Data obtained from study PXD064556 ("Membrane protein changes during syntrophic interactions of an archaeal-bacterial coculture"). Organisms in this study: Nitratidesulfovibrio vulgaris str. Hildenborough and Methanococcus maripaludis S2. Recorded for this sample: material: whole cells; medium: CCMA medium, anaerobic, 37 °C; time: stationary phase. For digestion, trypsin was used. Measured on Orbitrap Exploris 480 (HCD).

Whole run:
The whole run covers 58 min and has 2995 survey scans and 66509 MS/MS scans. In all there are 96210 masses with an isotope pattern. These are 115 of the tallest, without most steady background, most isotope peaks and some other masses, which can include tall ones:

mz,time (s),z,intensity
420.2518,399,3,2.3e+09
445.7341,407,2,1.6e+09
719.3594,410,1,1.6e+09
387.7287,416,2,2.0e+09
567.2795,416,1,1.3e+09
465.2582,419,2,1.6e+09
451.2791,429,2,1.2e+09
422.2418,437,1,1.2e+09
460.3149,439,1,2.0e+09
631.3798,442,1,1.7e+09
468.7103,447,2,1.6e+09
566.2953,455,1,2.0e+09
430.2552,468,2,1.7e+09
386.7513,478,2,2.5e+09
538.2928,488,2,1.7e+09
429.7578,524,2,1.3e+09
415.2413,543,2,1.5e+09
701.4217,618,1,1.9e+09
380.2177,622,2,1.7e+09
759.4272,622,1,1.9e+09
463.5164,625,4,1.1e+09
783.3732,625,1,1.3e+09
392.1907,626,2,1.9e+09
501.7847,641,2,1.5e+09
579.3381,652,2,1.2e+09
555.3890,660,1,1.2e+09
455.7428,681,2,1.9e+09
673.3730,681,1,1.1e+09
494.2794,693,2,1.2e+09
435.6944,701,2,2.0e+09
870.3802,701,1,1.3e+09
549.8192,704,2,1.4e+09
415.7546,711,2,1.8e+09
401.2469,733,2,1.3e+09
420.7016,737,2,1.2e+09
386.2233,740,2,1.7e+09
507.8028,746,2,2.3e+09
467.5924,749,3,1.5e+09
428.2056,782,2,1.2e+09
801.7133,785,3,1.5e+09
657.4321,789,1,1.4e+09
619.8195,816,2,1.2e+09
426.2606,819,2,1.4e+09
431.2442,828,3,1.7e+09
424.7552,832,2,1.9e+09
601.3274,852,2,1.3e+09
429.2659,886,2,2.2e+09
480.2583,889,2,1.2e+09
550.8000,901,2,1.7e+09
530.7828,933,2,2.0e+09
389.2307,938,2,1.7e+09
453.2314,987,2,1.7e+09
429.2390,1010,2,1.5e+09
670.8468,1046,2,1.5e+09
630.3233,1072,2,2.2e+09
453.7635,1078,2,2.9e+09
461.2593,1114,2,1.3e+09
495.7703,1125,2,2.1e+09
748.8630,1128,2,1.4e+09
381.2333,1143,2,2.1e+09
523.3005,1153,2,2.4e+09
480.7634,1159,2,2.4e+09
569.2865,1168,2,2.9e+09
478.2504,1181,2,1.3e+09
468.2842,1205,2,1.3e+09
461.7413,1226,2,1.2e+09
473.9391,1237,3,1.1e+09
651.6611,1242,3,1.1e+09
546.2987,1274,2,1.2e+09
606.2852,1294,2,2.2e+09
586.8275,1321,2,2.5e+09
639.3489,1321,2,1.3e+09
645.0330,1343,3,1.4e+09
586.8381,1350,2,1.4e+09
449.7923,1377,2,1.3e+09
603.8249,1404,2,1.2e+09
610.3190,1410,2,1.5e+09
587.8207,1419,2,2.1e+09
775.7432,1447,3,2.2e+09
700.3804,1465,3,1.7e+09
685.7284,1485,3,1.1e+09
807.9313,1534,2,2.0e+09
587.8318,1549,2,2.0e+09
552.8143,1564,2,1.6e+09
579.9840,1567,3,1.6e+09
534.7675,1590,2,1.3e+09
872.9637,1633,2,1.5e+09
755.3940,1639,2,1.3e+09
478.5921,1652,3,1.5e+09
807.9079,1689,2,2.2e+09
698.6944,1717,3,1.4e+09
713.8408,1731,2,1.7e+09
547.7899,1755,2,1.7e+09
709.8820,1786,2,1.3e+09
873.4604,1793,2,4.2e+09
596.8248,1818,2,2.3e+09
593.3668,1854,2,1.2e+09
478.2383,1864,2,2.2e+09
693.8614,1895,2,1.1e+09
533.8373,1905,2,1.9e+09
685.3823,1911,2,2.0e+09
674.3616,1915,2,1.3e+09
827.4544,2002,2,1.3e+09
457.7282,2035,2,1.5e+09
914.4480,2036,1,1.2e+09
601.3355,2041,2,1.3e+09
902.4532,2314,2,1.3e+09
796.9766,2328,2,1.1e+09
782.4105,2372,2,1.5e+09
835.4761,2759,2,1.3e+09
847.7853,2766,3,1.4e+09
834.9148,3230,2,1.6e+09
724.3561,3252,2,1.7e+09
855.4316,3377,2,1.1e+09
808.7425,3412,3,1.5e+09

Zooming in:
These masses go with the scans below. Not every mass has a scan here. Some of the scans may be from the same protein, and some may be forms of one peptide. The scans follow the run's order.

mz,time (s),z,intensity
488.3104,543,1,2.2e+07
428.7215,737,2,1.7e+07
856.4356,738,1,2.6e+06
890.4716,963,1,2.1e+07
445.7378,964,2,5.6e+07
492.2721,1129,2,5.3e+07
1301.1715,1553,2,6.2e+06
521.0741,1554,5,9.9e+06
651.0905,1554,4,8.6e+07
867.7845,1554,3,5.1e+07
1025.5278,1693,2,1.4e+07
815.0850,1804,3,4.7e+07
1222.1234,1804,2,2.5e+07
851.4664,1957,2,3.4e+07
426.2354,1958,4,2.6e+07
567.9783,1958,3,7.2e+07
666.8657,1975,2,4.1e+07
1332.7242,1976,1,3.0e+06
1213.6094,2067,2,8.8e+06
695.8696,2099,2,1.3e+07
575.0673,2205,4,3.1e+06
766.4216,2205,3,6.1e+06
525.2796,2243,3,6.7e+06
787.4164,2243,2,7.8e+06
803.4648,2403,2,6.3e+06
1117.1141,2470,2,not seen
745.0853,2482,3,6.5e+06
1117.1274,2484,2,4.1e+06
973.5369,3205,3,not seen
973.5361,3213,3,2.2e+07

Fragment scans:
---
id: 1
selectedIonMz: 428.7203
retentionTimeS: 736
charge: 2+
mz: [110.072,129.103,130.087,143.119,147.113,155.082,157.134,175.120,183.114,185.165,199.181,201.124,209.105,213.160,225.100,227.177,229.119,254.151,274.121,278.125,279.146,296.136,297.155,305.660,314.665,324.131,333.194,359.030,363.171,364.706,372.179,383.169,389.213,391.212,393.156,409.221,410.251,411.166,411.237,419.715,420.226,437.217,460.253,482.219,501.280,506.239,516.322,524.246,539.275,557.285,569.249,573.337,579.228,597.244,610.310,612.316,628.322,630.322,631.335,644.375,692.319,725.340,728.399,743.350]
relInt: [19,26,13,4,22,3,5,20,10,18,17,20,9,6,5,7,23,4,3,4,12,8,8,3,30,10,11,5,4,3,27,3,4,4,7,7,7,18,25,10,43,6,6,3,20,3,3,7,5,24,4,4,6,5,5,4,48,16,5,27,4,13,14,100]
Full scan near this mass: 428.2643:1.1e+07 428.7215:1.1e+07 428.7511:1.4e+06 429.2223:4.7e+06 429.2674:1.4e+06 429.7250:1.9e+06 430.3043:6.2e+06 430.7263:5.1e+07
Interpretation: LDAHSWK
Conf.: 99%
Protein: Glutamine--fructose-6-phosphate aminotransferase [isomerizing] (glmS, Q726F2, Nitratidesulfovibrio vulgaris)
Marked peaks: 743.35 -> y6, 628.32 -> y5, 420.23 -> y3, 314.67 -> y5^2+, 372.18 -> y6^2+, 129.10 -> y1-H2O, 557.29 -> y4, 229.12 -> b2, 147.11 -> y1, 201.12 -> a2, 110.07 -> imm. H, 411.17 -> internal DAHS, 725.34 -> y6-H2O, 130.09 -> y1-NH3, 279.15 -> y4^2+, 333.19 -> y2, 419.72 -> prec-H2O^2+, 324.13 -> internal DAH, 209.11 -> internal AH, 296.14 -> internal AHS, 524.25 -> b5, 409.22 -> a4, 437.22 -> b4, 539.28 -> y4-H2O, 225.10 -> internal HS, 610.31 -> y5-H2O, 363.17 -> y6-H2O^2+, 278.13 -> internal AHS-H2O, 692.32 -> b6-H2O, 305.66 -> y5-H2O^2+, 482.22 -> internal AHSW, 506.24 -> b5-H2O, 274.12 -> internal SW

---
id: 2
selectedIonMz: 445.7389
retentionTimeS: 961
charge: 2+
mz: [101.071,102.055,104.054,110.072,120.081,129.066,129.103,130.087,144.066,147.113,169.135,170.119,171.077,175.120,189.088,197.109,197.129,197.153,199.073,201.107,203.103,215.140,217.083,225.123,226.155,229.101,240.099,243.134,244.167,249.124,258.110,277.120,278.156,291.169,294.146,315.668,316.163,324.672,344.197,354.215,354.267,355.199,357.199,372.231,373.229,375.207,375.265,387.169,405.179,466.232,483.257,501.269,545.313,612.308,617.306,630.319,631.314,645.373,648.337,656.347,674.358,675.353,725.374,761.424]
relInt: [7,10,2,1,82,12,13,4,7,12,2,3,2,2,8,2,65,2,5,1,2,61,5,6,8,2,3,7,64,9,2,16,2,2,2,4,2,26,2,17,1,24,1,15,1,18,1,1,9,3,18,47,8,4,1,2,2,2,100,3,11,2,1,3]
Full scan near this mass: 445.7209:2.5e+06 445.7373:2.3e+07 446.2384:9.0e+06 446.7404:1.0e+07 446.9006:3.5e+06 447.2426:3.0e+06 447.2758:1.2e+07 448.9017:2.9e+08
Interpretation: EIFEQPK
Conf.: 99%
Protein: Glutamine--fructose-6-phosphate aminotransferase [isomerizing] (glmS, Q726F2, Nitratidesulfovibrio vulgaris)
Marked peaks: 648.34 -> y5, 120.08 -> imm. F, 244.17 -> y2, 215.14 -> a2, 501.27 -> y4, 324.67 -> y5^2+, 355.20 -> y3-NH3, 483.26 -> y4-H2O, 354.22 -> y3-H2O, 277.12 -> internal FE, 129.10 -> y1-H2O, 147.11 -> y1, 102.06 -> a1, 405.18 -> internal FEQ, 249.12 -> internal FE-CO, 226.16 -> y2-H2O, 101.07 -> imm. Q, 243.13 -> b2, 225.12 -> b2-H2O, 315.67 -> y5-H2O^2+, 130.09 -> y1-NH3, 761.42 -> y6, 240.10 -> internal EQ-H2O, 631.31 -> y5-NH3, 258.11 -> internal EQ, 387.17 -> internal FEQ-H2O

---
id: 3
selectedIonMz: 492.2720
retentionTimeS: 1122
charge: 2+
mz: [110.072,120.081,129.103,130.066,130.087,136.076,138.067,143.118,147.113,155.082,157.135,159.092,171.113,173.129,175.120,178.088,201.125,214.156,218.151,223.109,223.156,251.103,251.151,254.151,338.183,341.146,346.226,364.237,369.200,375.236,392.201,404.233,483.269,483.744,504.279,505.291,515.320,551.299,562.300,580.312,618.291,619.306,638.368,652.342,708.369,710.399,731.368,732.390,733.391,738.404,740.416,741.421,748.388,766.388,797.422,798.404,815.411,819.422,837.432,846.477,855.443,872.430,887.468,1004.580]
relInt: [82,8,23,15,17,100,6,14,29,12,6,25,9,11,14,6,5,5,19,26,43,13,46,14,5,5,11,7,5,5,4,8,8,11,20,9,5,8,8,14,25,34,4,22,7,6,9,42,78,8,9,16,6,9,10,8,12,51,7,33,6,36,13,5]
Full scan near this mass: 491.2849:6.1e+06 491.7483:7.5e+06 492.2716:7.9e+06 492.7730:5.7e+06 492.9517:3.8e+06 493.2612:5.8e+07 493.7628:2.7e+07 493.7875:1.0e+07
Interpretation: HLLESWAK
Conf.: 99%
Protein: Glutamine--fructose-6-phosphate aminotransferase [isomerizing] (glmS, Q726F2, Nitratidesulfovibrio vulgaris)
Marked peaks: 110.07 -> imm. H, 733.39 -> y6, 819.42 -> b7-H2O, 251.15 -> b2, 223.16 -> a2, 846.48 -> y7, 147.11 -> y1, 159.09 -> imm. W, 129.10 -> y1-H2O, 218.15 -> y2, 130.09 -> y1-NH3, 580.31 -> b5, 346.23 -> b3-H2O, 766.39 -> b6, 562.30 -> b5-H2O, 483.27 -> prec-H2O^2+, 404.23 -> y3, 364.24 -> b3, 837.43 -> b7, 748.39 -> b6-H2O, 201.13 -> y2-NH3
Apparently also in the isolation window: LGYTNVYR/2 at m/z 493.26, with 171.11 -> b2, 175.12 -> y1, 338.18 -> y2, 551.30 -> y4, 652.34 -> y5, 815.41 -> y6, 872.43 -> y7

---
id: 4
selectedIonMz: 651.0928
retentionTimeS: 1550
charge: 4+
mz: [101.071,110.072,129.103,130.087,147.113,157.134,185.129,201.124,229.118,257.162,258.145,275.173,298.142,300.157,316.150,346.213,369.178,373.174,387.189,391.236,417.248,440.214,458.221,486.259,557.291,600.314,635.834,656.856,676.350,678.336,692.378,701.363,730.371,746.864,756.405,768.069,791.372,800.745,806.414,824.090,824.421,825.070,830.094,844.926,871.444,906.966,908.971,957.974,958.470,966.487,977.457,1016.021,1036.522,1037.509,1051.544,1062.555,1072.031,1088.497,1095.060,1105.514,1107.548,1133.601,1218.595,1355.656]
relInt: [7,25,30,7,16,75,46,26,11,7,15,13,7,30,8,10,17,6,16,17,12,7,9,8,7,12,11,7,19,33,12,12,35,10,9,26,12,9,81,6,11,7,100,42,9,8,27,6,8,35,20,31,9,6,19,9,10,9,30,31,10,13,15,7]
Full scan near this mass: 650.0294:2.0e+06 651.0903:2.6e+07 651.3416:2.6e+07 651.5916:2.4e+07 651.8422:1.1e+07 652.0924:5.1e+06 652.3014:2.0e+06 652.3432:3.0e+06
Interpretation: IADLSAVDKPVHHIQWDMQAAQK
Conf.: 99%
Protein: Glutamine--fructose-6-phosphate aminotransferase [isomerizing] (glmS, Q726F2, Nitratidesulfovibrio vulgaris)
Marked peaks: 830.09 -> y22^3+, 806.41 -> y21^3+, 157.13 -> a2, 185.13 -> b2, 844.93 -> y14^2+, 730.37 -> y19^3+, 966.49 -> y16^2+, 678.34 -> y11^2+, 1016.02 -> y17^2+, 1105.51 -> y9, 1095.06 -> y19^2+, 300.16 -> b3, 129.10 -> y1-H2O, 908.97 -> y15^2+, 201.12 -> internal LS, 768.07 -> y20^3+, 110.07 -> imm. H, 977.46 -> y8, 676.35 -> y6, 1051.54 -> y18^2+, 147.11 -> y1, 387.19 -> y7-H2O^2+, 258.15 -> y2-NH3, 1218.60 -> y10, 275.17 -> y2, 417.25 -> y4, 701.36 -> y18^3+, 791.37 -> y7, 692.38 -> b13^2+, 229.12 -> internal DL, 346.21 -> y3, 746.86 -> y12^2+, 1088.50 -> y9-NH3, 958.47 -> y16-NH3^2+ isotope, 316.15 -> internal DLS, 298.14 -> internal DLS-H2O, 101.07 -> imm. Q, 1355.66 -> y11, 257.16 -> y2-H2O, 130.09 -> y1-NH3, 373.17 -> internal SAVD, 957.97 -> y16-NH3^2+

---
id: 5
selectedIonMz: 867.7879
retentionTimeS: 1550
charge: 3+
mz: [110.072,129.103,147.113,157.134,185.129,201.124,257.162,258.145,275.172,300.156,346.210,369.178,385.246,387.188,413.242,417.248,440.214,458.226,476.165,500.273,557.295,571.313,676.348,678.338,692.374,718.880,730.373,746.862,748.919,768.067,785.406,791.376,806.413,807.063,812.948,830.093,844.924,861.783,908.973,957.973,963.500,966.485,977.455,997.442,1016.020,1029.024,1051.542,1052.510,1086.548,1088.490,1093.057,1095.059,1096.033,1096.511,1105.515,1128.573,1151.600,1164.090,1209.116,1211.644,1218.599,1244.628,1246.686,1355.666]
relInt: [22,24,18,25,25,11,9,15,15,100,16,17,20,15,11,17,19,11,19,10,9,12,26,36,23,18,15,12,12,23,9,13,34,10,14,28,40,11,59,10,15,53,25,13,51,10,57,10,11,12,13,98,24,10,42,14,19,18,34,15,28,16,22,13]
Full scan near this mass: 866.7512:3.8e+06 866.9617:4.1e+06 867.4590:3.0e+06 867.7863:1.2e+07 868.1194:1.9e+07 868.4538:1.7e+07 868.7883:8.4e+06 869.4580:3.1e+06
The same neutral mass as scan 4, in a different charge state and at about the same time. Shared peaks include scan 4's y15^2+, y16^2+, y17^2+, y18^2+, y19^2+, y20^3+, y21^3+ and y22^3+.
Interpretation: IADLSAVDKPVHHIQWDMQAAQK
Conf.: 99%
Protein: Glutamine--fructose-6-phosphate aminotransferase [isomerizing] (glmS, Q726F2, Nitratidesulfovibrio vulgaris)
Marked peaks: 300.16 -> b3, 1095.06 -> y19^2+, 908.97 -> y15^2+, 1051.54 -> y18^2+, 966.49 -> y16^2+, 1016.02 -> y17^2+, 1105.52 -> y9, 844.92 -> y14^2+, 678.34 -> y11^2+, 806.41 -> y21^3+, 1209.12 -> y21^2+, 1218.60 -> y10, 830.09 -> y22^3+, 676.35 -> y6, 157.13 -> a2, 977.46 -> y8, 185.13 -> b2, 129.10 -> y1-H2O, 768.07 -> y20^3+, 692.37 -> b13^2+, 110.07 -> imm. H, 1246.69 -> b12, 385.25 -> a4, 1151.60 -> y20^2+, 147.11 -> y1, 1164.09 -> b21^2+, 417.25 -> y4, 346.21 -> y3, 1244.63 -> y22^2+, 275.17 -> y2, 963.50 -> b17^2+, 258.15 -> y2-NH3, 387.19 -> y7-H2O^2+, 812.95 -> b15^2+, 1128.57 -> b20^2+, 1355.67 -> y11, 1093.06 -> b19^2+, 791.38 -> y7, 748.92 -> b14^2+, 1088.49 -> y9-NH3, 746.86 -> y12^2+, 571.31 -> b6, 413.24 -> b4, 201.12 -> internal LS, 861.78 -> prec-H2O^3+, 1086.55 -> y19-NH3^2+, 1029.02 -> b18^2+, 957.97 -> y16-NH3^2+, 500.27 -> b5, 257.16 -> y2-H2O, 785.41 -> b8

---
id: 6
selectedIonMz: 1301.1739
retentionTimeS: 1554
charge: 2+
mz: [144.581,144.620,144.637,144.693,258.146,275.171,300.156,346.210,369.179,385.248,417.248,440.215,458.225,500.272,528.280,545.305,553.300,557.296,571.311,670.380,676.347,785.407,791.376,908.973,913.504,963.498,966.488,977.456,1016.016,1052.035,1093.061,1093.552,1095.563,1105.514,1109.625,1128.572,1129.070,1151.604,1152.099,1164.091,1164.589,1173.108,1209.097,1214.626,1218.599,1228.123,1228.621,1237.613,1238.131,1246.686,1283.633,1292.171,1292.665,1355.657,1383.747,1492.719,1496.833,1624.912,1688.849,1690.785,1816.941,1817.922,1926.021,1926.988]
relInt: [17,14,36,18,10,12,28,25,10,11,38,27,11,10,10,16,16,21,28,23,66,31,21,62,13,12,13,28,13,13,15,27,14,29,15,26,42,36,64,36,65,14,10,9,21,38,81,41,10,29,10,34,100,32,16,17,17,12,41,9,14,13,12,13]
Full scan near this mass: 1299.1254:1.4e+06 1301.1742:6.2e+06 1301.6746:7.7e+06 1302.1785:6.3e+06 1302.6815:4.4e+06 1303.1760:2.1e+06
Same neutral mass as scan 5, at another charge and at about the same time. The peaks in common include scan 5's y8, y9, y10, y11, y15^2+, y16^2+, y17^2+ and y20^2+.
Interpretation: IADLSAVDKPVHHIQWDMQAAQK
Conf.: 99%
Protein: Glutamine--fructose-6-phosphate aminotransferase [isomerizing] (glmS, Q726F2, Nitratidesulfovibrio vulgaris)
Marked peaks: 1292.67 -> prec-NH3^2+, 1228.62 -> b22^2+ isotope, 676.35 -> y6, 1164.59 -> b21^2+ isotope, 1152.10 -> y20^2+ isotope, 908.97 -> y15^2+, 1129.07 -> b20^2+ isotope, 1688.85 -> y14, 1228.12 -> b22^2+, 417.25 -> y4, 1164.09 -> b21^2+, 1151.60 -> y20^2+, 1292.17 -> prec-H2O^2+, 1355.66 -> y11, 785.41 -> b8, 1105.51 -> y9, 1246.69 -> b12, 571.31 -> b6, 300.16 -> b3, 977.46 -> y8, 1128.57 -> b20^2+, 346.21 -> y3, 670.38 -> b7, 791.38 -> y7, 1218.60 -> y10, 1496.83 -> b14, 1492.72 -> y12, 553.30 -> b6-H2O, 545.31 -> y5, 1383.75 -> b13, 1109.63 -> b11, 1093.06 -> b19^2+, 1816.94 -> y15, 913.50 -> b9, 966.49 -> y16^2+, 1016.02 -> y17^2+, 963.50 -> b17^2+, 275.17 -> y2, 500.27 -> b5, 258.15 -> y2-NH3, 528.28 -> y5-NH3

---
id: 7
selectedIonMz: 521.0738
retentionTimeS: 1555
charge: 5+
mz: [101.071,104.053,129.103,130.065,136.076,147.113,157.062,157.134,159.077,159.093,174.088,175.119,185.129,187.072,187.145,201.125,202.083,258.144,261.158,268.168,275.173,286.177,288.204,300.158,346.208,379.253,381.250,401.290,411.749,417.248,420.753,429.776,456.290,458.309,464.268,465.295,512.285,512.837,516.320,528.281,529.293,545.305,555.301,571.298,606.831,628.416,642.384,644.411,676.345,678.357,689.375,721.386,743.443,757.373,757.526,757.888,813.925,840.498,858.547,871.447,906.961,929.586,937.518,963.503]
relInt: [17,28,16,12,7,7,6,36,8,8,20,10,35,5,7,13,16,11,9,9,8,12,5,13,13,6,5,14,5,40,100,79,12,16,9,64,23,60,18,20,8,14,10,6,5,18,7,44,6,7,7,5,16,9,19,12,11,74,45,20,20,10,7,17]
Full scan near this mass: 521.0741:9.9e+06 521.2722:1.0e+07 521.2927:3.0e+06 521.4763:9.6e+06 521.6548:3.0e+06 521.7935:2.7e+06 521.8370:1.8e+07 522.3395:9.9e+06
Same neutral mass as scan 6, in a different charge state and at about the same time. The peaks in common include scan 6's b3, b17^2+, y2, y3, y4, y5 and y6.
Interpretation: IADLSAVDKPVHHIQWDMQAAQK
Conf.: 90%
Protein: Glutamine--fructose-6-phosphate aminotransferase [isomerizing] (glmS, Q726F2, Nitratidesulfovibrio vulgaris)
Marked peaks: 417.25 -> y4, 157.13 -> a2, 185.13 -> b2, 104.05 -> imm. M, 528.28 -> y5-NH3, 963.50 -> b17^2+, 101.07 -> imm. Q, 129.10 -> y1-H2O, 545.31 -> y5, 346.21 -> y3, 300.16 -> b3, 258.14 -> y2-NH3, 159.09 -> imm. W, 275.17 -> y2, 147.11 -> y1, 676.35 -> y6
Apparently also in the isolation window: IATIKDLIR/2 at m/z 521.84, with 175.12 -> y1, 286.18 -> b3, 288.20 -> y2, 401.29 -> y3, 642.38 -> b6, 644.41 -> y5, 858.55 -> y7, 929.59 -> y8

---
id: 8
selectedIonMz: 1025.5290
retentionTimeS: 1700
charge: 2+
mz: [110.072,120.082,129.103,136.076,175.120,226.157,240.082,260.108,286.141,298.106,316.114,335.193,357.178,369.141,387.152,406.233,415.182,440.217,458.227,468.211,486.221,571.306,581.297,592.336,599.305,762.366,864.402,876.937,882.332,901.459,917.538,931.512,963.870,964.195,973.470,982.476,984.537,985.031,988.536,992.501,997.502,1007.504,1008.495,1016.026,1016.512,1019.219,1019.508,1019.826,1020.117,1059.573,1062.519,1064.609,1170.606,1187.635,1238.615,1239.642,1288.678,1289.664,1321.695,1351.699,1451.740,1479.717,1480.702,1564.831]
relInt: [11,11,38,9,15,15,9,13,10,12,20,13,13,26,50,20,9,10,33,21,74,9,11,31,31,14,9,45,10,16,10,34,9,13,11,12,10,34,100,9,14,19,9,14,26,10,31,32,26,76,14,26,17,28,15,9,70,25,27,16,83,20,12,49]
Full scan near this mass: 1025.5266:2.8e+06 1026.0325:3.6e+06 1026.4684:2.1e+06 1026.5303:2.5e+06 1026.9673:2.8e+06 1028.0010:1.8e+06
Interpretation: EADAVIYTQAGPEISVASTK
Conf.: 99%
Protein: Glutamine--fructose-6-phosphate aminotransferase [isomerizing] (glmS, Q726F2, Nitratidesulfovibrio vulgaris)
Marked peaks: 988.54 -> y10, 1451.74 -> y14, 1059.57 -> y11, 486.22 -> b5, 1288.68 -> y13, 387.15 -> b4, 1564.83 -> y15, 129.10 -> y1-H2O, 931.51 -> y9, 458.23 -> a5, 599.31 -> b6, 592.34 -> y6, 1187.64 -> y12, 369.14 -> b4-H2O, 1016.51 -> prec-H2O^2+, 468.21 -> b5-H2O, 316.11 -> b3, 406.23 -> y4, 1170.61 -> y12-NH3, 1062.52 -> b10, 762.37 -> b7, 357.18 -> internal ADAV, 335.19 -> y3, 298.11 -> b3-H2O, 581.30 -> b6-H2O, 973.47 -> b9-H2O, 286.14 -> internal DAV, 136.08 -> imm. Y, 571.31 -> a6

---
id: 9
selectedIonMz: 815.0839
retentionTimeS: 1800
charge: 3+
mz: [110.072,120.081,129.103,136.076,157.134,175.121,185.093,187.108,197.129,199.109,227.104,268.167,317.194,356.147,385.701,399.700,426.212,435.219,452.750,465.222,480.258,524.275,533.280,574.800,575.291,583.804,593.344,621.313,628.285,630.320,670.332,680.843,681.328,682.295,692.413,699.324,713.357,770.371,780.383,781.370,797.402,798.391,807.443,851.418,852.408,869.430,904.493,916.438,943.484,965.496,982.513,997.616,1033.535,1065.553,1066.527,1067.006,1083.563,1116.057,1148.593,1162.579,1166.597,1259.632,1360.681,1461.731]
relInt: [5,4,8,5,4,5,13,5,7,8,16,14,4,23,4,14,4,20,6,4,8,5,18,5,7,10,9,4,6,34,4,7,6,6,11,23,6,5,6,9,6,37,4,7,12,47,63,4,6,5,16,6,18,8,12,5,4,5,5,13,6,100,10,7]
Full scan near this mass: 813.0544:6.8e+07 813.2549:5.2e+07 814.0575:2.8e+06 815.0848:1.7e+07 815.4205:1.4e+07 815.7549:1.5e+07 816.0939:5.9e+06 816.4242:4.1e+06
Interpretation: QAHGAYAVALTTPEEPDVLYAAR
Conf.: 99%
Protein: Glutamine--fructose-6-phosphate aminotransferase [isomerizing] (glmS, Q726F2, Nitratidesulfovibrio vulgaris)
Marked peaks: 1259.63 -> y11, 904.49 -> y8, 869.43 -> b9, 798.39 -> b8, 630.32 -> y11^2+, 699.32 -> b7, 356.15 -> internal PEE, 435.22 -> b9^2+, 1033.54 -> y9, 533.28 -> b11-H2O^2+, 227.10 -> internal PE, 982.51 -> b10, 399.70 -> b8^2+, 1162.58 -> y10, 1066.53 -> b11-NH3, 852.41 -> b9-NH3, 692.41 -> y6, 1360.68 -> y12, 583.80 -> b12-H2O^2+, 781.37 -> b8-NH3, 593.34 -> y5, 480.26 -> y4, 199.11 -> internal TP, 1065.55 -> b11-H2O, 851.42 -> b9-H2O, 1461.73 -> y13, 680.84 -> y12^2+, 682.30 -> b7-NH3, 780.38 -> b8-H2O, 1166.60 -> b12-H2O, 628.29 -> b6, 452.75 -> y8^2+, 175.12 -> y1, 136.08 -> imm. Y, 110.07 -> imm. H, 965.50 -> b10-NH3, 465.22 -> b5, 621.31 -> y11-H2O^2+, 317.19 -> y3, 1083.56 -> b11, 426.21 -> b9-H2O^2+, 807.44 -> y7

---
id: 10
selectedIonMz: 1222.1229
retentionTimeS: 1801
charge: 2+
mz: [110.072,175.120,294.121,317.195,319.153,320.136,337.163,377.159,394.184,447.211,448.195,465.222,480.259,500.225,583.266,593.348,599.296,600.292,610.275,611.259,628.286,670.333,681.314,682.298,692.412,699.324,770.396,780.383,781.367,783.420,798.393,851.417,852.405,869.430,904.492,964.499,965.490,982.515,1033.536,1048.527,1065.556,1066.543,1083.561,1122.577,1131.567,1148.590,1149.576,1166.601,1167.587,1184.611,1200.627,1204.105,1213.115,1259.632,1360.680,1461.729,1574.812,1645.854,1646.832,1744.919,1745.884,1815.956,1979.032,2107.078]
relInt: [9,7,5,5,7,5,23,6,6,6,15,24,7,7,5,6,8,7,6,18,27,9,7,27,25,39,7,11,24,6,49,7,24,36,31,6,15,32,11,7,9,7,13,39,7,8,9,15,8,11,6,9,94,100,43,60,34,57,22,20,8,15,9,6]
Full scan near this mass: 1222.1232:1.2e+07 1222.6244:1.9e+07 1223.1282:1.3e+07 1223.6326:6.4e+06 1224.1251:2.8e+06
The same neutral mass as scan 9, in a different charge state and at about the same time. Shared peaks include that scan's y4, y5, y6, y8, y9, y11, y12 and y13.
Interpretation: QAHGAYAVALTTPEEPDVLYAAR
Conf.: 99%
Protein: Glutamine--fructose-6-phosphate aminotransferase [isomerizing] (glmS, Q726F2, Nitratidesulfovibrio vulgaris)
Marked peaks: 1259.63 -> y11, 1213.12 -> prec-H2O^2+, 1461.73 -> y13, 1645.85 -> y15, 798.39 -> b8, 1360.68 -> y12, 1122.58 -> y21^2+, 699.32 -> b7, 869.43 -> b9, 1574.81 -> y14, 982.52 -> b10, 904.49 -> y8, 628.29 -> b6, 682.30 -> b7-NH3, 692.41 -> y6, 781.37 -> b8-NH3, 852.41 -> b9-NH3, 465.22 -> b5, 337.16 -> b3, 1744.92 -> y16, 611.26 -> b6-NH3, 1815.96 -> y17, 1166.60 -> b12-H2O, 965.49 -> b10-NH3, 448.20 -> b5-NH3, 1083.56 -> b11, 1033.54 -> y9, 780.38 -> b8-H2O, 1184.61 -> b12, 1979.03 -> y18, 110.07 -> imm. H, 1149.58 -> y22-NH3^2+, 1065.56 -> b11-H2O, 1167.59 -> b12-NH3, 770.40 -> a8, 1066.54 -> b11-NH3, 851.42 -> b9-H2O, 600.29 -> a6, 681.31 -> b7-H2O, 175.12 -> y1, 480.26 -> y4, 319.15 -> b3-H2O, 394.18 -> b4, 2107.08 -> y20, 447.21 -> b5-H2O, 377.16 -> b4-NH3, 610.28 -> b6-H2O, 964.50 -> b10-H2O, 593.35 -> y5, 317.20 -> y3, 320.14 -> b3-NH3

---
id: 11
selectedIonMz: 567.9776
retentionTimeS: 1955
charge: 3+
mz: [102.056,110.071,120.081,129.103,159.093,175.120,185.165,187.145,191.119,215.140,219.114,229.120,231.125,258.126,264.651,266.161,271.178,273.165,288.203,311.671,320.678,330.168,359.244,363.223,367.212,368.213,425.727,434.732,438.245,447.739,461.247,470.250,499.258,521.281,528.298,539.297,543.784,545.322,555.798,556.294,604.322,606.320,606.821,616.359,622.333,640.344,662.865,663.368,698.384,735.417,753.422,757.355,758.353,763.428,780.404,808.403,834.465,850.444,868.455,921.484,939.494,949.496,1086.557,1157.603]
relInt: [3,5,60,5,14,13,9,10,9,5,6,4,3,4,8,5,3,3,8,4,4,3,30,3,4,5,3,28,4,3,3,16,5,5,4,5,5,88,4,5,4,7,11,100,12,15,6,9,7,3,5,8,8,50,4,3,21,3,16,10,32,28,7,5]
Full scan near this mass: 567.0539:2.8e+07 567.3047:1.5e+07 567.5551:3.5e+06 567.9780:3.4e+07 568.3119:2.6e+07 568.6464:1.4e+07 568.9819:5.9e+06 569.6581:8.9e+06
Interpretation: KHTATTLDAFAWALR
Conf.: 99%
Protein: Glutamine--fructose-6-phosphate aminotransferase [isomerizing] (glmS, Q726F2, Nitratidesulfovibrio vulgaris)
Marked peaks: 616.36 -> y5, 545.32 -> y4, 120.08 -> imm. F, 763.43 -> y6, 939.49 -> b9, 359.24 -> y3, 434.73 -> b8^2+, 949.50 -> y8, 834.47 -> y7, 868.46 -> b8, 470.25 -> b9^2+, 640.34 -> b6, 159.09 -> imm. W, 175.12 -> y1, 622.33 -> b6-H2O, 187.15 -> internal TL-CO, 921.48 -> b9-H2O, 191.12 -> internal AF-CO, 264.65 -> y4-NH3^2+, 288.20 -> y2, 1086.56 -> b10, 219.11 -> internal AF, 521.28 -> b5-H2O, 266.16 -> b2, 1157.60 -> b11, 753.42 -> b7, 539.30 -> b5, 368.21 -> b7-H2O^2+, 543.78 -> b10^2+, 110.07 -> imm. H, 215.14 -> internal TL, 320.68 -> b6^2+, 311.67 -> b6-H2O^2+, 258.13 -> internal AW, 367.21 -> b3, 438.25 -> b4, 229.12 -> internal LD, 528.30 -> y4-NH3, 850.44 -> b8-H2O, 273.17 -> y4^2+, 425.73 -> b8-H2O^2+, 271.18 -> y2-NH3, 735.42 -> b7-H2O, 330.17 -> internal TLD, 461.25 -> b9-H2O^2+

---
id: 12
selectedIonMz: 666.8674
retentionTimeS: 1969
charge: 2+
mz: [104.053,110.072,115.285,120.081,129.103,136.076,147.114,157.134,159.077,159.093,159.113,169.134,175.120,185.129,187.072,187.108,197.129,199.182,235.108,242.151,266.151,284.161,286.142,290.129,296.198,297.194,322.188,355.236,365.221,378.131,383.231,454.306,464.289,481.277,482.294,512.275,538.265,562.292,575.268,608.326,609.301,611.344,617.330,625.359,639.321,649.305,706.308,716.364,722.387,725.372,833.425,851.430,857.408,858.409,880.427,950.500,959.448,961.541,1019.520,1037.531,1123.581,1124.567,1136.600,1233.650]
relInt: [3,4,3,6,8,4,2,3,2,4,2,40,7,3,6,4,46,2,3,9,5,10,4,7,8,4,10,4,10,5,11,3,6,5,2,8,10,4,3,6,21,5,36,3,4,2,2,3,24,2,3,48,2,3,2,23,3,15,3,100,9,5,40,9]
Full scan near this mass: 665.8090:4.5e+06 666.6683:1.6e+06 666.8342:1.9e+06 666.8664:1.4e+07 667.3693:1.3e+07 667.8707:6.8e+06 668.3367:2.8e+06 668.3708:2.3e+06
Interpretation: VPVSVEIASEFR
Conf.: 99%
Protein: Glutamine--fructose-6-phosphate aminotransferase [isomerizing] (glmS, Q726F2, Nitratidesulfovibrio vulgaris)
Marked peaks: 1037.53 -> y9, 851.43 -> y7, 197.13 -> b2, 169.13 -> a2, 1136.60 -> y10, 617.33 -> y11^2+, 722.39 -> y6, 950.50 -> y8, 609.30 -> y5, 383.23 -> b4, 284.16 -> internal PVS, 538.27 -> y4, 365.22 -> b4-H2O, 322.19 -> y2, 1233.65 -> y11, 512.28 -> internal PVSVE, 296.20 -> b3, 175.12 -> y1, 608.33 -> y11-H2O^2+, 120.08 -> imm. F, 464.29 -> b5-H2O, 266.15 -> internal PVS-H2O, 611.34 -> b6, 187.11 -> internal VS, 355.24 -> a4, 1019.52 -> y9-H2O, 625.36 -> internal PVSVEI, 454.31 -> a5, 157.13 -> internal IA-CO, 185.13 -> internal IA, 833.43 -> y7-H2O, 159.08 -> internal AS, 482.29 -> b5, 159.11 -> internal VS-CO

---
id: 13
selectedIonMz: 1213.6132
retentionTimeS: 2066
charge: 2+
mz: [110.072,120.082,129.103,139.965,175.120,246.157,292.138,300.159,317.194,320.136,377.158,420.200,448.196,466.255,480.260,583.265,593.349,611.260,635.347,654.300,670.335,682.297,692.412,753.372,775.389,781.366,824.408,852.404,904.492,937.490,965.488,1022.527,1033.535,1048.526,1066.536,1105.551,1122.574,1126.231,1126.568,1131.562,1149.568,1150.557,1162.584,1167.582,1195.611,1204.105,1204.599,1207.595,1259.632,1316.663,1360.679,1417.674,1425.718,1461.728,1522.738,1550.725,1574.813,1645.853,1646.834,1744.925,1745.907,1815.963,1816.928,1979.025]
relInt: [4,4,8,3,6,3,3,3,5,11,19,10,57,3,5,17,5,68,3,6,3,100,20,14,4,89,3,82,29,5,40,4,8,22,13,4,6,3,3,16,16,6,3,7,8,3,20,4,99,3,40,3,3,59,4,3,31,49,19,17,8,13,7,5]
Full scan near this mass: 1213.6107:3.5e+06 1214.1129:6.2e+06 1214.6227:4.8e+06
Compared with scan 9, the neutral mass is about 17.02 Da lighter. Recurring here: that scan's y5, y6, y8, y9, y10, y11, y12 and y13. Shifted by that mass: scan 9's b5 to 448.20, b6 to 611.26, b7 to 682.30, b8 to 781.37, b9 to 852.40.
Interpretation: (pyro)-QAHGAYAVALTTPEEPDVLYAAR
Conf.: 99%
Protein: Glutamine--fructose-6-phosphate aminotransferase [isomerizing] (glmS, Q726F2, Nitratidesulfovibrio vulgaris)
Marked peaks: 682.30 -> b7, 1259.63 -> y11, 781.37 -> b8, 852.40 -> b9, 611.26 -> b6, 1461.73 -> y13, 448.20 -> b5, 1645.85 -> y15, 965.49 -> b10, 1360.68 -> y12, 1574.81 -> y14, 904.49 -> y8, 1048.53 -> b11-H2O, 1204.60 -> prec-H2O^2+, 692.41 -> y6, 377.16 -> b4, 583.27 -> a6, 1744.93 -> y16, 1149.57 -> b12-H2O, 753.37 -> a8, 1815.96 -> y17, 1066.54 -> b11, 320.14 -> b3, 420.20 -> a5, 1033.54 -> y9, 1167.58 -> b12, 654.30 -> a7, 175.12 -> y1, 1122.57 -> y21^2+, 1150.56 -> b12-NH3, 480.26 -> y4, 937.49 -> a10, 317.19 -> y3, 593.35 -> y5, 1979.03 -> y18, 110.07 -> imm. H, 300.16 -> internal TTP, 1162.58 -> y10, 824.41 -> a9, 246.16 -> y2

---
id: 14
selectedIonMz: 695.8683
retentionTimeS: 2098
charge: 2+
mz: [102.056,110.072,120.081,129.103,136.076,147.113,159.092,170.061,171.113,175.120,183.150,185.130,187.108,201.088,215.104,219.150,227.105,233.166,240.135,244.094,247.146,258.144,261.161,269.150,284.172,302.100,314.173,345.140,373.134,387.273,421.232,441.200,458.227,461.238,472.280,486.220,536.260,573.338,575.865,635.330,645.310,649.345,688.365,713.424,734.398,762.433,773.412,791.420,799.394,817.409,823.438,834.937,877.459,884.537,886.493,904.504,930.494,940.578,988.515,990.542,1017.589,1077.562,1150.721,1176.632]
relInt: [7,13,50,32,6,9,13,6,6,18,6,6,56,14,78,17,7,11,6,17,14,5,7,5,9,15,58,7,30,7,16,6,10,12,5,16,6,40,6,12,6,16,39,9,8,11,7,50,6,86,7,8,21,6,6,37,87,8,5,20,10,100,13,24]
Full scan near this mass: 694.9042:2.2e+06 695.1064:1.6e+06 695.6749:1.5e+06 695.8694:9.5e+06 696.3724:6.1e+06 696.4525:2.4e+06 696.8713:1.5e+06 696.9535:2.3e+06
Interpretation: DVVFLEDGELVR
Conf.: 99%
Protein: Glutamine--fructose-6-phosphate aminotransferase [isomerizing] (glmS, Q726F2, Nitratidesulfovibrio vulgaris)
Marked peaks: 1077.56 -> y9, 930.49 -> y8, 817.41 -> y7, 215.10 -> b2, 314.17 -> b3, 187.11 -> a2, 120.08 -> imm. F, 573.34 -> y5, 688.37 -> y6, 1176.63 -> y10, 175.12 -> y1, 219.15 -> internal VF-CO, 247.15 -> internal VF, 461.24 -> b4, 233.17 -> internal FL-CO, 387.27 -> y3, 261.16 -> internal FL, 102.06 -> imm. E, 799.39 -> y7-H2O
Apparently also in the isolation window: ADDVLDLGFAAGAR/2 at m/z 695.86, with 302.10 -> b3, 649.35 -> y7, 762.43 -> y8, 877.46 -> y9, 990.54 -> y10

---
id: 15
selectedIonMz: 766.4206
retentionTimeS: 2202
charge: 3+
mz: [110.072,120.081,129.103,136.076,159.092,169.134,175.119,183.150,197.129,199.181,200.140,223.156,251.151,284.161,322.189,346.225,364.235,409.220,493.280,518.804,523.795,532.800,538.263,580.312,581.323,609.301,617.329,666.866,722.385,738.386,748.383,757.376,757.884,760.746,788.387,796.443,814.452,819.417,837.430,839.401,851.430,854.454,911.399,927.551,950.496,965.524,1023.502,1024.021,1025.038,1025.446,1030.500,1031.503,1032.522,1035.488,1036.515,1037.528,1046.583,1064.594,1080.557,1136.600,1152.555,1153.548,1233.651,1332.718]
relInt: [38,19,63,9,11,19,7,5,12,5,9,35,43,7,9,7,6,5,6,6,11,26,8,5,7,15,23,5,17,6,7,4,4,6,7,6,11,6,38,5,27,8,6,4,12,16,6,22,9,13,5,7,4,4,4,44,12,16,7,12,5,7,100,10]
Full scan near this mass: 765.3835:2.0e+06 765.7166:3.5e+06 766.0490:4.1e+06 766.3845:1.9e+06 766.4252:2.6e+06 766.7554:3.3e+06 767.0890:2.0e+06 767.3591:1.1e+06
Compared with scan 12, this peptide measures about 964.52 Da heavier. Recurring here: that scan's y5, y6, y7, y8, y9, y10, y11 and y11^2+.
Interpretation: HLLESWAKVPVSVEIASEFR
Conf.: 99%
Protein: Glutamine--fructose-6-phosphate aminotransferase [isomerizing] (glmS, Q726F2, Nitratidesulfovibrio vulgaris)
Marked peaks: 1233.65 -> y11, 1037.53 -> y9, 251.15 -> b2, 837.43 -> b7, 110.07 -> imm. H, 223.16 -> a2, 851.43 -> y7, 532.80 -> b9^2+, 617.33 -> y11^2+, 120.08 -> imm. F, 169.13 -> internal VP-CO, 722.39 -> y6, 1064.59 -> b9, 965.52 -> b8, 609.30 -> y5, 1136.60 -> y10, 1046.58 -> b9-H2O, 950.50 -> y8, 197.13 -> internal VP, 523.80 -> b9-H2O^2+, 159.09 -> imm. W, 1332.72 -> y12, 322.19 -> y2, 200.14 -> internal AK, 538.26 -> y4, 748.38 -> b6-H2O, 175.12 -> y1, 346.23 -> b3-H2O, 581.32 -> b10^2+, 284.16 -> internal PVS, 819.42 -> b7-H2O, 493.28 -> b4, 760.75 -> prec-NH3^3+, 364.24 -> b3, 580.31 -> b5, 666.87 -> y12^2+

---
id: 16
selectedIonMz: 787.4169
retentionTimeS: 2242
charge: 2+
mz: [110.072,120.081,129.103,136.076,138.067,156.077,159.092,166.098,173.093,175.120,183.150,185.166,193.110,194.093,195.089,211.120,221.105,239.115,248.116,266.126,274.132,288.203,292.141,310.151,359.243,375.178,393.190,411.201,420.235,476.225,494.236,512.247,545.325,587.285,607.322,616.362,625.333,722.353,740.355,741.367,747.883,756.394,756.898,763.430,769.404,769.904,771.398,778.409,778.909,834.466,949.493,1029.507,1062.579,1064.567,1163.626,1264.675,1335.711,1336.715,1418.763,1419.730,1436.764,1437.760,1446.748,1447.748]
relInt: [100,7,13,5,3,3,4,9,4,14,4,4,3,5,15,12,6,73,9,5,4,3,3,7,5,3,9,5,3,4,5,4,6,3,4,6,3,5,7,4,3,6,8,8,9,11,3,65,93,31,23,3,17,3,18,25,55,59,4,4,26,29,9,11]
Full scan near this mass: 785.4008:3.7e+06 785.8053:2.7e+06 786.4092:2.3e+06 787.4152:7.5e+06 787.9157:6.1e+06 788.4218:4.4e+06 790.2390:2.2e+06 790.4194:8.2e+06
Relative to scan 11, the neutral mass is about 128.09 Da lighter. The peaks in common include scan 11's y1, y2, y3, y4, y5, y6, y7 and y8. Moved by the same mass: scan 11's b3 to 239.12 (b2 here), b4 to 310.15 (b3 here), b5 to 411.20 (b4 here), b6 to 512.25 (b5 here), b7 to 625.33 (b6 here).
Interpretation: HTATTLDAFAWALR
Conf.: 99%
Protein: Glutamine--fructose-6-phosphate aminotransferase [isomerizing] (glmS, Q726F2, Nitratidesulfovibrio vulgaris)
Marked peaks: 110.07 -> imm. H, 778.91 -> prec-NH3^2+, 239.12 -> b2, 778.41 -> prec-H2O^2+, 1336.72 -> y12 isotope, 1335.71 -> y12, 834.47 -> y7, 1437.76 -> y13 isotope, 1436.76 -> y13, 1264.68 -> y11, 949.49 -> y8, 1163.63 -> y10, 1062.58 -> y9, 175.12 -> y1, 211.12 -> a2, 393.19 -> b4-H2O, 763.43 -> y6, 120.08 -> imm. F, 310.15 -> b3, 740.36 -> b7, 221.11 -> b2-H2O, 616.36 -> y5, 545.33 -> y4, 722.35 -> b7-H2O, 411.20 -> b4, 359.24 -> y3, 494.24 -> b5-H2O, 1419.73 -> y13-NH3, 607.32 -> b6-H2O, 159.09 -> imm. W, 173.09 -> internal TA, 1418.76 -> y13-H2O, 512.25 -> b5, 1029.51 -> b10, 625.33 -> b6, 292.14 -> b3-H2O, 288.20 -> y2

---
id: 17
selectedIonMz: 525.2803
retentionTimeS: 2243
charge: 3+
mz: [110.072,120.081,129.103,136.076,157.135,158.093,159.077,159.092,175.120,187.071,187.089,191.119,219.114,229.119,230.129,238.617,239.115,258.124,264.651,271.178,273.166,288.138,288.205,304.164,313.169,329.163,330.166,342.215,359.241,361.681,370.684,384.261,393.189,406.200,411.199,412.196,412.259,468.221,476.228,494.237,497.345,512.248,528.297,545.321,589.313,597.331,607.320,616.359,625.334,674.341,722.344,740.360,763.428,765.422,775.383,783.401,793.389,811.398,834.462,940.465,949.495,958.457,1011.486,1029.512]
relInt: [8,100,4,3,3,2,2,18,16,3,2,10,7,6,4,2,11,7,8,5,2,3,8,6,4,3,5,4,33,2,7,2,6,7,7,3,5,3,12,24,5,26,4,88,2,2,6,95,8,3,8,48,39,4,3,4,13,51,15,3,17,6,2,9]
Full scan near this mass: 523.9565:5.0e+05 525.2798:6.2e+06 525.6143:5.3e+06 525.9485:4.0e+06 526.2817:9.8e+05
Same neutral mass as scan 16, at another charge and at about the same time. Shared peaks include scan 16's y1, y2, y3, y4, y5, y6, y7 and y8.
Interpretation: HTATTLDAFAWALR
Conf.: 99%
Protein: Glutamine--fructose-6-phosphate aminotransferase [isomerizing] (glmS, Q726F2, Nitratidesulfovibrio vulgaris)
Marked peaks: 120.08 -> imm. F, 616.36 -> y5, 545.32 -> y4, 811.40 -> b8, 740.36 -> b7, 763.43 -> y6, 359.24 -> y3, 512.25 -> b5, 494.24 -> b5-H2O, 159.09 -> imm. W, 949.50 -> y8, 175.12 -> y1, 834.46 -> y7, 793.39 -> b8-H2O, 476.23 -> internal AFAW, 239.12 -> b2, 191.12 -> internal AF-CO, 1029.51 -> b10, 288.21 -> y2, 110.07 -> imm. H, 264.65 -> y4-NH3^2+, 722.34 -> b7-H2O, 625.33 -> b6, 370.68 -> b7^2+, 219.11 -> internal AF, 406.20 -> b8^2+, 258.12 -> internal AW, 411.20 -> b4, 304.16 -> b6-H2O^2+, 229.12 -> internal LD, 607.32 -> b6-H2O, 393.19 -> b4-H2O, 271.18 -> y2-NH3, 330.17 -> internal TLD, 783.40 -> a8, 230.13 -> internal AW-CO, 313.17 -> b6^2+, 342.22 -> y3-NH3, 528.30 -> y4-NH3, 940.47 -> b9-H2O, 329.16 -> internal AWA, 187.07 -> internal DA, 159.08 -> internal DA-CO, 158.09 -> y1-NH3, 361.68 -> b7-H2O^2+, 273.17 -> y4^2+, 1011.49 -> b10-H2O

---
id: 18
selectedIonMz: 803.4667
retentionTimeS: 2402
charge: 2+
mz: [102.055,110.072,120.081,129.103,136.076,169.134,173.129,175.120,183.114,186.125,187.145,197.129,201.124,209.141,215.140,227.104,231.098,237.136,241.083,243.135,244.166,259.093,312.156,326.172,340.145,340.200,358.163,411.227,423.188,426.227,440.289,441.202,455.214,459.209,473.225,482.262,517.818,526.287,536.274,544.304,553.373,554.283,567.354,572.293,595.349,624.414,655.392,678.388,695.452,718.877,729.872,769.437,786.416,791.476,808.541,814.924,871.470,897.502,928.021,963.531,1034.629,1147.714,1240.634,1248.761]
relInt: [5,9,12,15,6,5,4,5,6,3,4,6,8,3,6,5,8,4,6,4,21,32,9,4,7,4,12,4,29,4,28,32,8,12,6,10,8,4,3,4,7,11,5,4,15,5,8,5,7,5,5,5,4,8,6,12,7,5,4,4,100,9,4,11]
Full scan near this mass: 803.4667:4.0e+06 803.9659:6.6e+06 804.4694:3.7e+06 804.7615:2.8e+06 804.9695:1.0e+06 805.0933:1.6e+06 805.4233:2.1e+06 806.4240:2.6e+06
Interpretation: EEVTLPELAALPVPK
Conf.: 99%
Protein: Glutamine--fructose-6-phosphate aminotransferase [isomerizing] (glmS, Q726F2, Nitratidesulfovibrio vulgaris)
Marked peaks: 1034.63 -> y10, 259.09 -> b2, 441.20 -> b4-H2O, 440.29 -> y4, 244.17 -> y2, 129.10 -> y1-H2O, 595.35 -> internal PELAAL, 358.16 -> b3, 459.21 -> b4, 554.28 -> b5-H2O, 1248.76 -> y12, 482.26 -> internal PELAA, 1147.71 -> y11, 231.10 -> a2, 517.82 -> y10^2+, 201.12 -> internal VT, 553.37 -> y5, 695.45 -> y7, 183.11 -> internal VT-H2O, 197.13 -> internal PV, 241.08 -> b2-H2O, 215.14 -> internal TL, 227.10 -> internal PE, 169.13 -> internal PV-CO, 102.06 -> a1, 624.41 -> y6, 544.30 -> a5, 572.29 -> b5, 411.23 -> internal PELA, 243.14 -> internal EL, 187.15 -> internal TL-CO, 173.13 -> internal VT-CO

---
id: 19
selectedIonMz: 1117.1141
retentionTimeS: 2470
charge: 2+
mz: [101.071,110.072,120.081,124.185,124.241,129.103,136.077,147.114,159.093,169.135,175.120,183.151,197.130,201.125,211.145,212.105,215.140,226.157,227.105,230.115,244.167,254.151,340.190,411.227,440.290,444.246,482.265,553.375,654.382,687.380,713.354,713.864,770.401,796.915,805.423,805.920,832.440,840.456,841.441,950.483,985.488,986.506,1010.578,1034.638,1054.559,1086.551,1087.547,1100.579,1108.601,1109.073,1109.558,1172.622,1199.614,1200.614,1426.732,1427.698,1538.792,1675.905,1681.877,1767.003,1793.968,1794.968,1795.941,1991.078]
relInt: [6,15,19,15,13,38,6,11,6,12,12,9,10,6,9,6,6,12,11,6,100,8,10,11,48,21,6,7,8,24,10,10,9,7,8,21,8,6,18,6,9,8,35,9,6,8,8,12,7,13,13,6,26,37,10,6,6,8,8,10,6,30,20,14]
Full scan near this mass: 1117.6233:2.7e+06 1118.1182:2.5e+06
Relative to scan 18, this peptide measures about 627.29 Da heavier. Recurring here: scan 18's y2, y4, y5 and y10. Moved by the same mass: that scan's b5 to 1199.61 (b10 here).
Interpretation: VDWAREEVTLPELAALPVPK
Conf.: 90%
Protein: Glutamine--fructose-6-phosphate aminotransferase [isomerizing] (glmS, Q726F2, Nitratidesulfovibrio vulgaris)
Marked peaks: 244.17 -> y2, 440.29 -> y4, 129.10 -> y1-H2O, 1200.61 -> b10 isotope, 1199.61 -> b10, 226.16 -> y2-H2O, 411.23 -> internal PELA, 147.11 -> y1, 340.19 -> internal LPE, 713.35 -> b12^2+, 1034.64 -> y10, 985.49 -> b8, 805.42 -> b14^2+, 832.44 -> b15-NH3^2+, 1108.60 -> prec-NH3^2+, 553.38 -> y5, 796.92 -> b14-NH3^2+, 482.27 -> internal PELAA, 159.09 -> imm. W, 1793.97 -> b16, 1538.79 -> b13

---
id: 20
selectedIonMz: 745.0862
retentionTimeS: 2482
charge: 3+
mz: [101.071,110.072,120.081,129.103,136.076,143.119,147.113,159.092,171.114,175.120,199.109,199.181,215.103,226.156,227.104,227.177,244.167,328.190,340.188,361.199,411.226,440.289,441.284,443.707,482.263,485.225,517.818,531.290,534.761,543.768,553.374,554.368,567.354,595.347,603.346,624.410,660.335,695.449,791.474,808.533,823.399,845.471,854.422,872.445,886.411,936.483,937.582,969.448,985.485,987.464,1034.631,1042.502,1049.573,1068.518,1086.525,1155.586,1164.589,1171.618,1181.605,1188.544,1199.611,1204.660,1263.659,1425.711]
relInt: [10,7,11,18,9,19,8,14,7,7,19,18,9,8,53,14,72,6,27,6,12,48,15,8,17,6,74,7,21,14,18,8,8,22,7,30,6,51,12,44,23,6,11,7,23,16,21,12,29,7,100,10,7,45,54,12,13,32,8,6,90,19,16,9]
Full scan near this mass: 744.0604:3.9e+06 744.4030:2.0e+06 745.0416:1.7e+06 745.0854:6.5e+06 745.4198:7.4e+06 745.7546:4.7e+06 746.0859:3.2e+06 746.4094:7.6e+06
The same neutral mass as scan 19, at another charge and at about the same time. Shared peaks include scan 19's b8, b10, y1, y2, y4, y5 and y10.
Interpretation: VDWAREEVTLPELAALPVPK
Conf.: 99%
Protein: Glutamine--fructose-6-phosphate aminotransferase [isomerizing] (glmS, Q726F2, Nitratidesulfovibrio vulgaris)
Marked peaks: 1034.63 -> y10, 1199.61 -> b10, 517.82 -> y10^2+, 244.17 -> y2, 1086.53 -> b9, 227.10 -> internal PE, 695.45 -> y7, 440.29 -> y4, 1068.52 -> b9-H2O, 808.53 -> y8, 1171.62 -> a10, 624.41 -> y6, 985.49 -> b8, 340.19 -> internal LPE, 886.41 -> b7, 595.35 -> internal PELAAL, 937.58 -> y9, 534.76 -> b9-H2O^2+, 199.11 -> internal PE-CO, 553.37 -> y5, 129.10 -> y1-H2O, 482.26 -> internal PELAA, 159.09 -> imm. W, 543.77 -> b9^2+, 411.23 -> internal PELA, 215.10 -> b2, 1425.71 -> b12, 147.11 -> y1, 1181.61 -> b10-H2O, 443.71 -> b7^2+, 226.16 -> y2-H2O
Apparently also in the isolation window: LIVDLIYEGGLER/2 at m/z 745.42, with 175.12 -> y1, 227.18 -> b2, 531.29 -> y5, 660.34 -> y6, 823.40 -> y7, 936.48 -> y8, 1049.57 -> y9, 1164.59 -> y10, 1263.66 -> y11

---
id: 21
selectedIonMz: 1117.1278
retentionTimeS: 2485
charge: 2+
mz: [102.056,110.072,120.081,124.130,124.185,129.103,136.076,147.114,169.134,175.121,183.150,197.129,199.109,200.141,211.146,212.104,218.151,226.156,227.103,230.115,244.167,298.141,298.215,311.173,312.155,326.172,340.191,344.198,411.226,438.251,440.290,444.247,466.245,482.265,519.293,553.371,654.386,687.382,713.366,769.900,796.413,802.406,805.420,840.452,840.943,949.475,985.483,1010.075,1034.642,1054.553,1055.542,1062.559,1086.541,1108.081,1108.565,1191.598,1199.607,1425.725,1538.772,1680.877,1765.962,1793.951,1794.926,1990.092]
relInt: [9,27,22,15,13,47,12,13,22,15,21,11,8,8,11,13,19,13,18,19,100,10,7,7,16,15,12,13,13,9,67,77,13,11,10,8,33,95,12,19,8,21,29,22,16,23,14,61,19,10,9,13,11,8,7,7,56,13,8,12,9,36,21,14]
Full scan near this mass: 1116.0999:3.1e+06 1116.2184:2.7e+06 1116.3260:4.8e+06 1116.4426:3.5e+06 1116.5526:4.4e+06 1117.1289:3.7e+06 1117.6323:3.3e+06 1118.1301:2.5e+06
The same neutral mass as scan 20, at another charge and at about the same time. Recurring here: scan 20's b9, b10, b12, y1, y2, y4, y5 and y10.
Interpretation: VDWAREEVTLPELAALPVPK
Conf.: 99%
Protein: Glutamine--fructose-6-phosphate aminotransferase [isomerizing] (glmS, Q726F2, Nitratidesulfovibrio vulgaris)
Marked peaks: 244.17 -> y2, 440.29 -> y4, 1010.08 -> y18^2+, 1199.61 -> b10, 129.10 -> y1-H2O, 1793.95 -> b16, 805.42 -> b14^2+, 769.90 -> b13^2+, 1034.64 -> y10, 840.94 -> b15^2+, 985.48 -> b8, 1990.09 -> b18, 226.16 -> y2-H2O, 411.23 -> internal PELA, 147.11 -> y1, 1425.73 -> b12, 713.37 -> b12^2+, 340.19 -> internal LPE, 1680.88 -> b15, 482.27 -> internal PELAA, 1086.54 -> b9, 102.06 -> imm. E, 1765.96 -> a16, 796.41 -> b14-H2O^2+, 553.37 -> y5, 1538.77 -> b13

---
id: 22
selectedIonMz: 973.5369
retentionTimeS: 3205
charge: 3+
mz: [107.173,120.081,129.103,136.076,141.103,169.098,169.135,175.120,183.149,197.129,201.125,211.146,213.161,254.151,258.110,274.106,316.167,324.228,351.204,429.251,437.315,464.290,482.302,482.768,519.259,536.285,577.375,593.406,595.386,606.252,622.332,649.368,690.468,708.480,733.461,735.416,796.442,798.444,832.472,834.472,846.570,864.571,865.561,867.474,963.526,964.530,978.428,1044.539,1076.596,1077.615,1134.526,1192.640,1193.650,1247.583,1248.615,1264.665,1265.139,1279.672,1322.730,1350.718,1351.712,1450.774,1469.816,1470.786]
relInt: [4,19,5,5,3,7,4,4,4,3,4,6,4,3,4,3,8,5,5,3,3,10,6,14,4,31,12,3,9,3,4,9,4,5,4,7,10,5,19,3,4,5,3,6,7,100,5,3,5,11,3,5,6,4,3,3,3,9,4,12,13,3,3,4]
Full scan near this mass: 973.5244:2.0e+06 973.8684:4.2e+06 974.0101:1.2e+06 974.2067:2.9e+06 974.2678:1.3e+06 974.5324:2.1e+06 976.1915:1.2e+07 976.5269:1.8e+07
Interpretation: LSAPLILGVGTGENFVASDIPAFLPYTR
Conf.: 99%
Protein: Glutamine--fructose-6-phosphate aminotransferase [isomerizing] (glmS, Q726F2, Nitratidesulfovibrio vulgaris)
Marked peaks: 964.53 -> y8, 536.29 -> y4, 120.08 -> imm. F, 482.77 -> y8^2+, 1351.71 -> y12 isotope, 1350.72 -> y12, 577.38 -> b6-H2O, 1077.62 -> y9, 796.44 -> y6, 464.29 -> b5-H2O, 1279.67 -> y11, 595.39 -> b6, 649.37 -> y5, 316.17 -> internal PAF, 169.10 -> internal AP, 867.47 -> y7, 482.30 -> b5, 211.15 -> internal PL, 1193.65 -> y10 isotope, 324.23 -> internal PLI, 1192.64 -> y10, 864.57 -> b9, 708.48 -> b7, 351.20 -> b4-H2O, 136.08 -> imm. Y, 690.47 -> b7-H2O, 1322.73 -> b14, 183.15 -> internal PL-CO, 175.12 -> y1, 519.26 -> y4-NH3, 201.13 -> b2, 141.10 -> internal AP-CO, 437.32 -> internal PLIL, 254.15 -> b3-H2O, 274.11 -> internal ASD, 1469.82 -> b15, 429.25 -> internal IPAF, 593.41 -> internal PLILGV
Apparently also in the isolation window: VLPVPLM(ox)NIINGGAHAPNNLDIQEFMIMPIGAATFR/4 at m/z 973.51, with 213.16 -> b2, 622.33 -> y6, 735.42 -> y7, 832.47 -> y8, 1076.60 -> y10

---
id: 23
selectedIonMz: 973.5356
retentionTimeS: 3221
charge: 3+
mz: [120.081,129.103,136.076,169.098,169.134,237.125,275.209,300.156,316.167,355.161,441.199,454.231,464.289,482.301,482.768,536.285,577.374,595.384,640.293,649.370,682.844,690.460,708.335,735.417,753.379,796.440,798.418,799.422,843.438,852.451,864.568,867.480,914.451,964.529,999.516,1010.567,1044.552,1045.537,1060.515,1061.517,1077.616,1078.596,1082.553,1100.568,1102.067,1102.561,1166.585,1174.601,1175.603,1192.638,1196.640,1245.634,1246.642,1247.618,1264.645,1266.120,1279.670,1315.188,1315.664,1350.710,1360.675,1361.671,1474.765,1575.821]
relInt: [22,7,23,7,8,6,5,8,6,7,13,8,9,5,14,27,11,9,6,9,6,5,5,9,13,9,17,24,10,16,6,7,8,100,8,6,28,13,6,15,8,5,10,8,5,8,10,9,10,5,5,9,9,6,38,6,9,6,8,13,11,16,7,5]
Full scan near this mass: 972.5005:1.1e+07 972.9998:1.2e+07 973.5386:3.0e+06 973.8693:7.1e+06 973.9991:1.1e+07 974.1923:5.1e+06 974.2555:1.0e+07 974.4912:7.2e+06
Same precursor as scan 22 and at about the same time. Shared peaks include that scan's y6, y7, y8, y8^2+, y9, y10, y11 and y12.
Interpretation: LSAPLILGVGTGENFVASDIPAFLPYTR
Conf.: 90%
Protein: Glutamine--fructose-6-phosphate aminotransferase [isomerizing] (glmS, Q726F2, Nitratidesulfovibrio vulgaris)
Marked peaks: 964.53 -> y8, 536.29 -> y4, 136.08 -> imm. Y, 120.08 -> imm. F, 482.77 -> y8^2+, 1350.71 -> y12, 577.37 -> b6-H2O, 1175.60 -> y10-NH3, 1279.67 -> y11, 464.29 -> b5-H2O, 796.44 -> y6, 595.38 -> b6, 649.37 -> y5, 1077.62 -> y9, 999.52 -> y18^2+, 169.10 -> internal AP, 867.48 -> y7, 316.17 -> internal PAF, 864.57 -> b9, 1192.64 -> y10, 482.30 -> b5, 690.46 -> b7-H2O

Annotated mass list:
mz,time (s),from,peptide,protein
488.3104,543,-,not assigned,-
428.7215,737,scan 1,LDAHSWK,glmS
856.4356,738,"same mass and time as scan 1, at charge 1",LDAHSWK,glmS
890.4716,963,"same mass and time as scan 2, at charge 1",EIFEQPK,glmS
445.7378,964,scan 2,EIFEQPK,glmS
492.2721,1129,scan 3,HLLESWAK,glmS
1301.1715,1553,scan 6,IADLSAVDKPVHHIQWDMQAAQK,glmS
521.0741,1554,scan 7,IADLSAVDKPVHHIQWDMQAAQK,glmS
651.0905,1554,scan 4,IADLSAVDKPVHHIQWDMQAAQK,glmS
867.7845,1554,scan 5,IADLSAVDKPVHHIQWDMQAAQK,glmS
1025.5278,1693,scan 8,EADAVIYTQAGPEISVASTK,glmS
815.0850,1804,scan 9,QAHGAYAVALTTPEEPDVLYAAR,glmS
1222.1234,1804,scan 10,QAHGAYAVALTTPEEPDVLYAAR,glmS
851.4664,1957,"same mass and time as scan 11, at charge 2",KHTATTLDAFAWALR,glmS
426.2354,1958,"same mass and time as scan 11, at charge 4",KHTATTLDAFAWALR,glmS
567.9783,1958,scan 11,KHTATTLDAFAWALR,glmS
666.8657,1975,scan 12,VPVSVEIASEFR,glmS
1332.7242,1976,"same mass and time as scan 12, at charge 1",VPVSVEIASEFR,glmS
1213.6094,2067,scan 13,(pyro)-QAHGAYAVALTTPEEPDVLYAAR,glmS
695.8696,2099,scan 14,DVVFLEDGELVR,glmS
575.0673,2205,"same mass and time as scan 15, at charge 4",HLLESWAKVPVSVEIASEFR,glmS
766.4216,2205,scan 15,HLLESWAKVPVSVEIASEFR,glmS
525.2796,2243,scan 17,HTATTLDAFAWALR,glmS
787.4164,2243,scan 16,HTATTLDAFAWALR,glmS
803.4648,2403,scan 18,EEVTLPELAALPVPK,glmS
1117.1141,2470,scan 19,VDWAREEVTLPELAALPVPK,glmS
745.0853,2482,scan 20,VDWAREEVTLPELAALPVPK,glmS
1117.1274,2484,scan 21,VDWAREEVTLPELAALPVPK,glmS
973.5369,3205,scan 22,LSAPLILGVGTGENFVASDIPAFLPYTR,glmS
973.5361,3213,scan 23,LSAPLILGVGTGENFVASDIPAFLPYTR,glmS

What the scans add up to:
- Scans 1, 2, 3, 4, 5, 6, 7, 8, 9, 10, 11, 12, 13, 14, 15, 16, 17, 18, 19, 20, 21, 22 and 23: 14 peptides of Glutamine--fructose-6-phosphate aminotransferase [isomerizing] (glmS, Q726F2, Nitratidesulfovibrio vulgaris). These scans cover residues 139-223, 227-249, 259-265, 275-294, 313-332 and 384-403 of its 607 residues.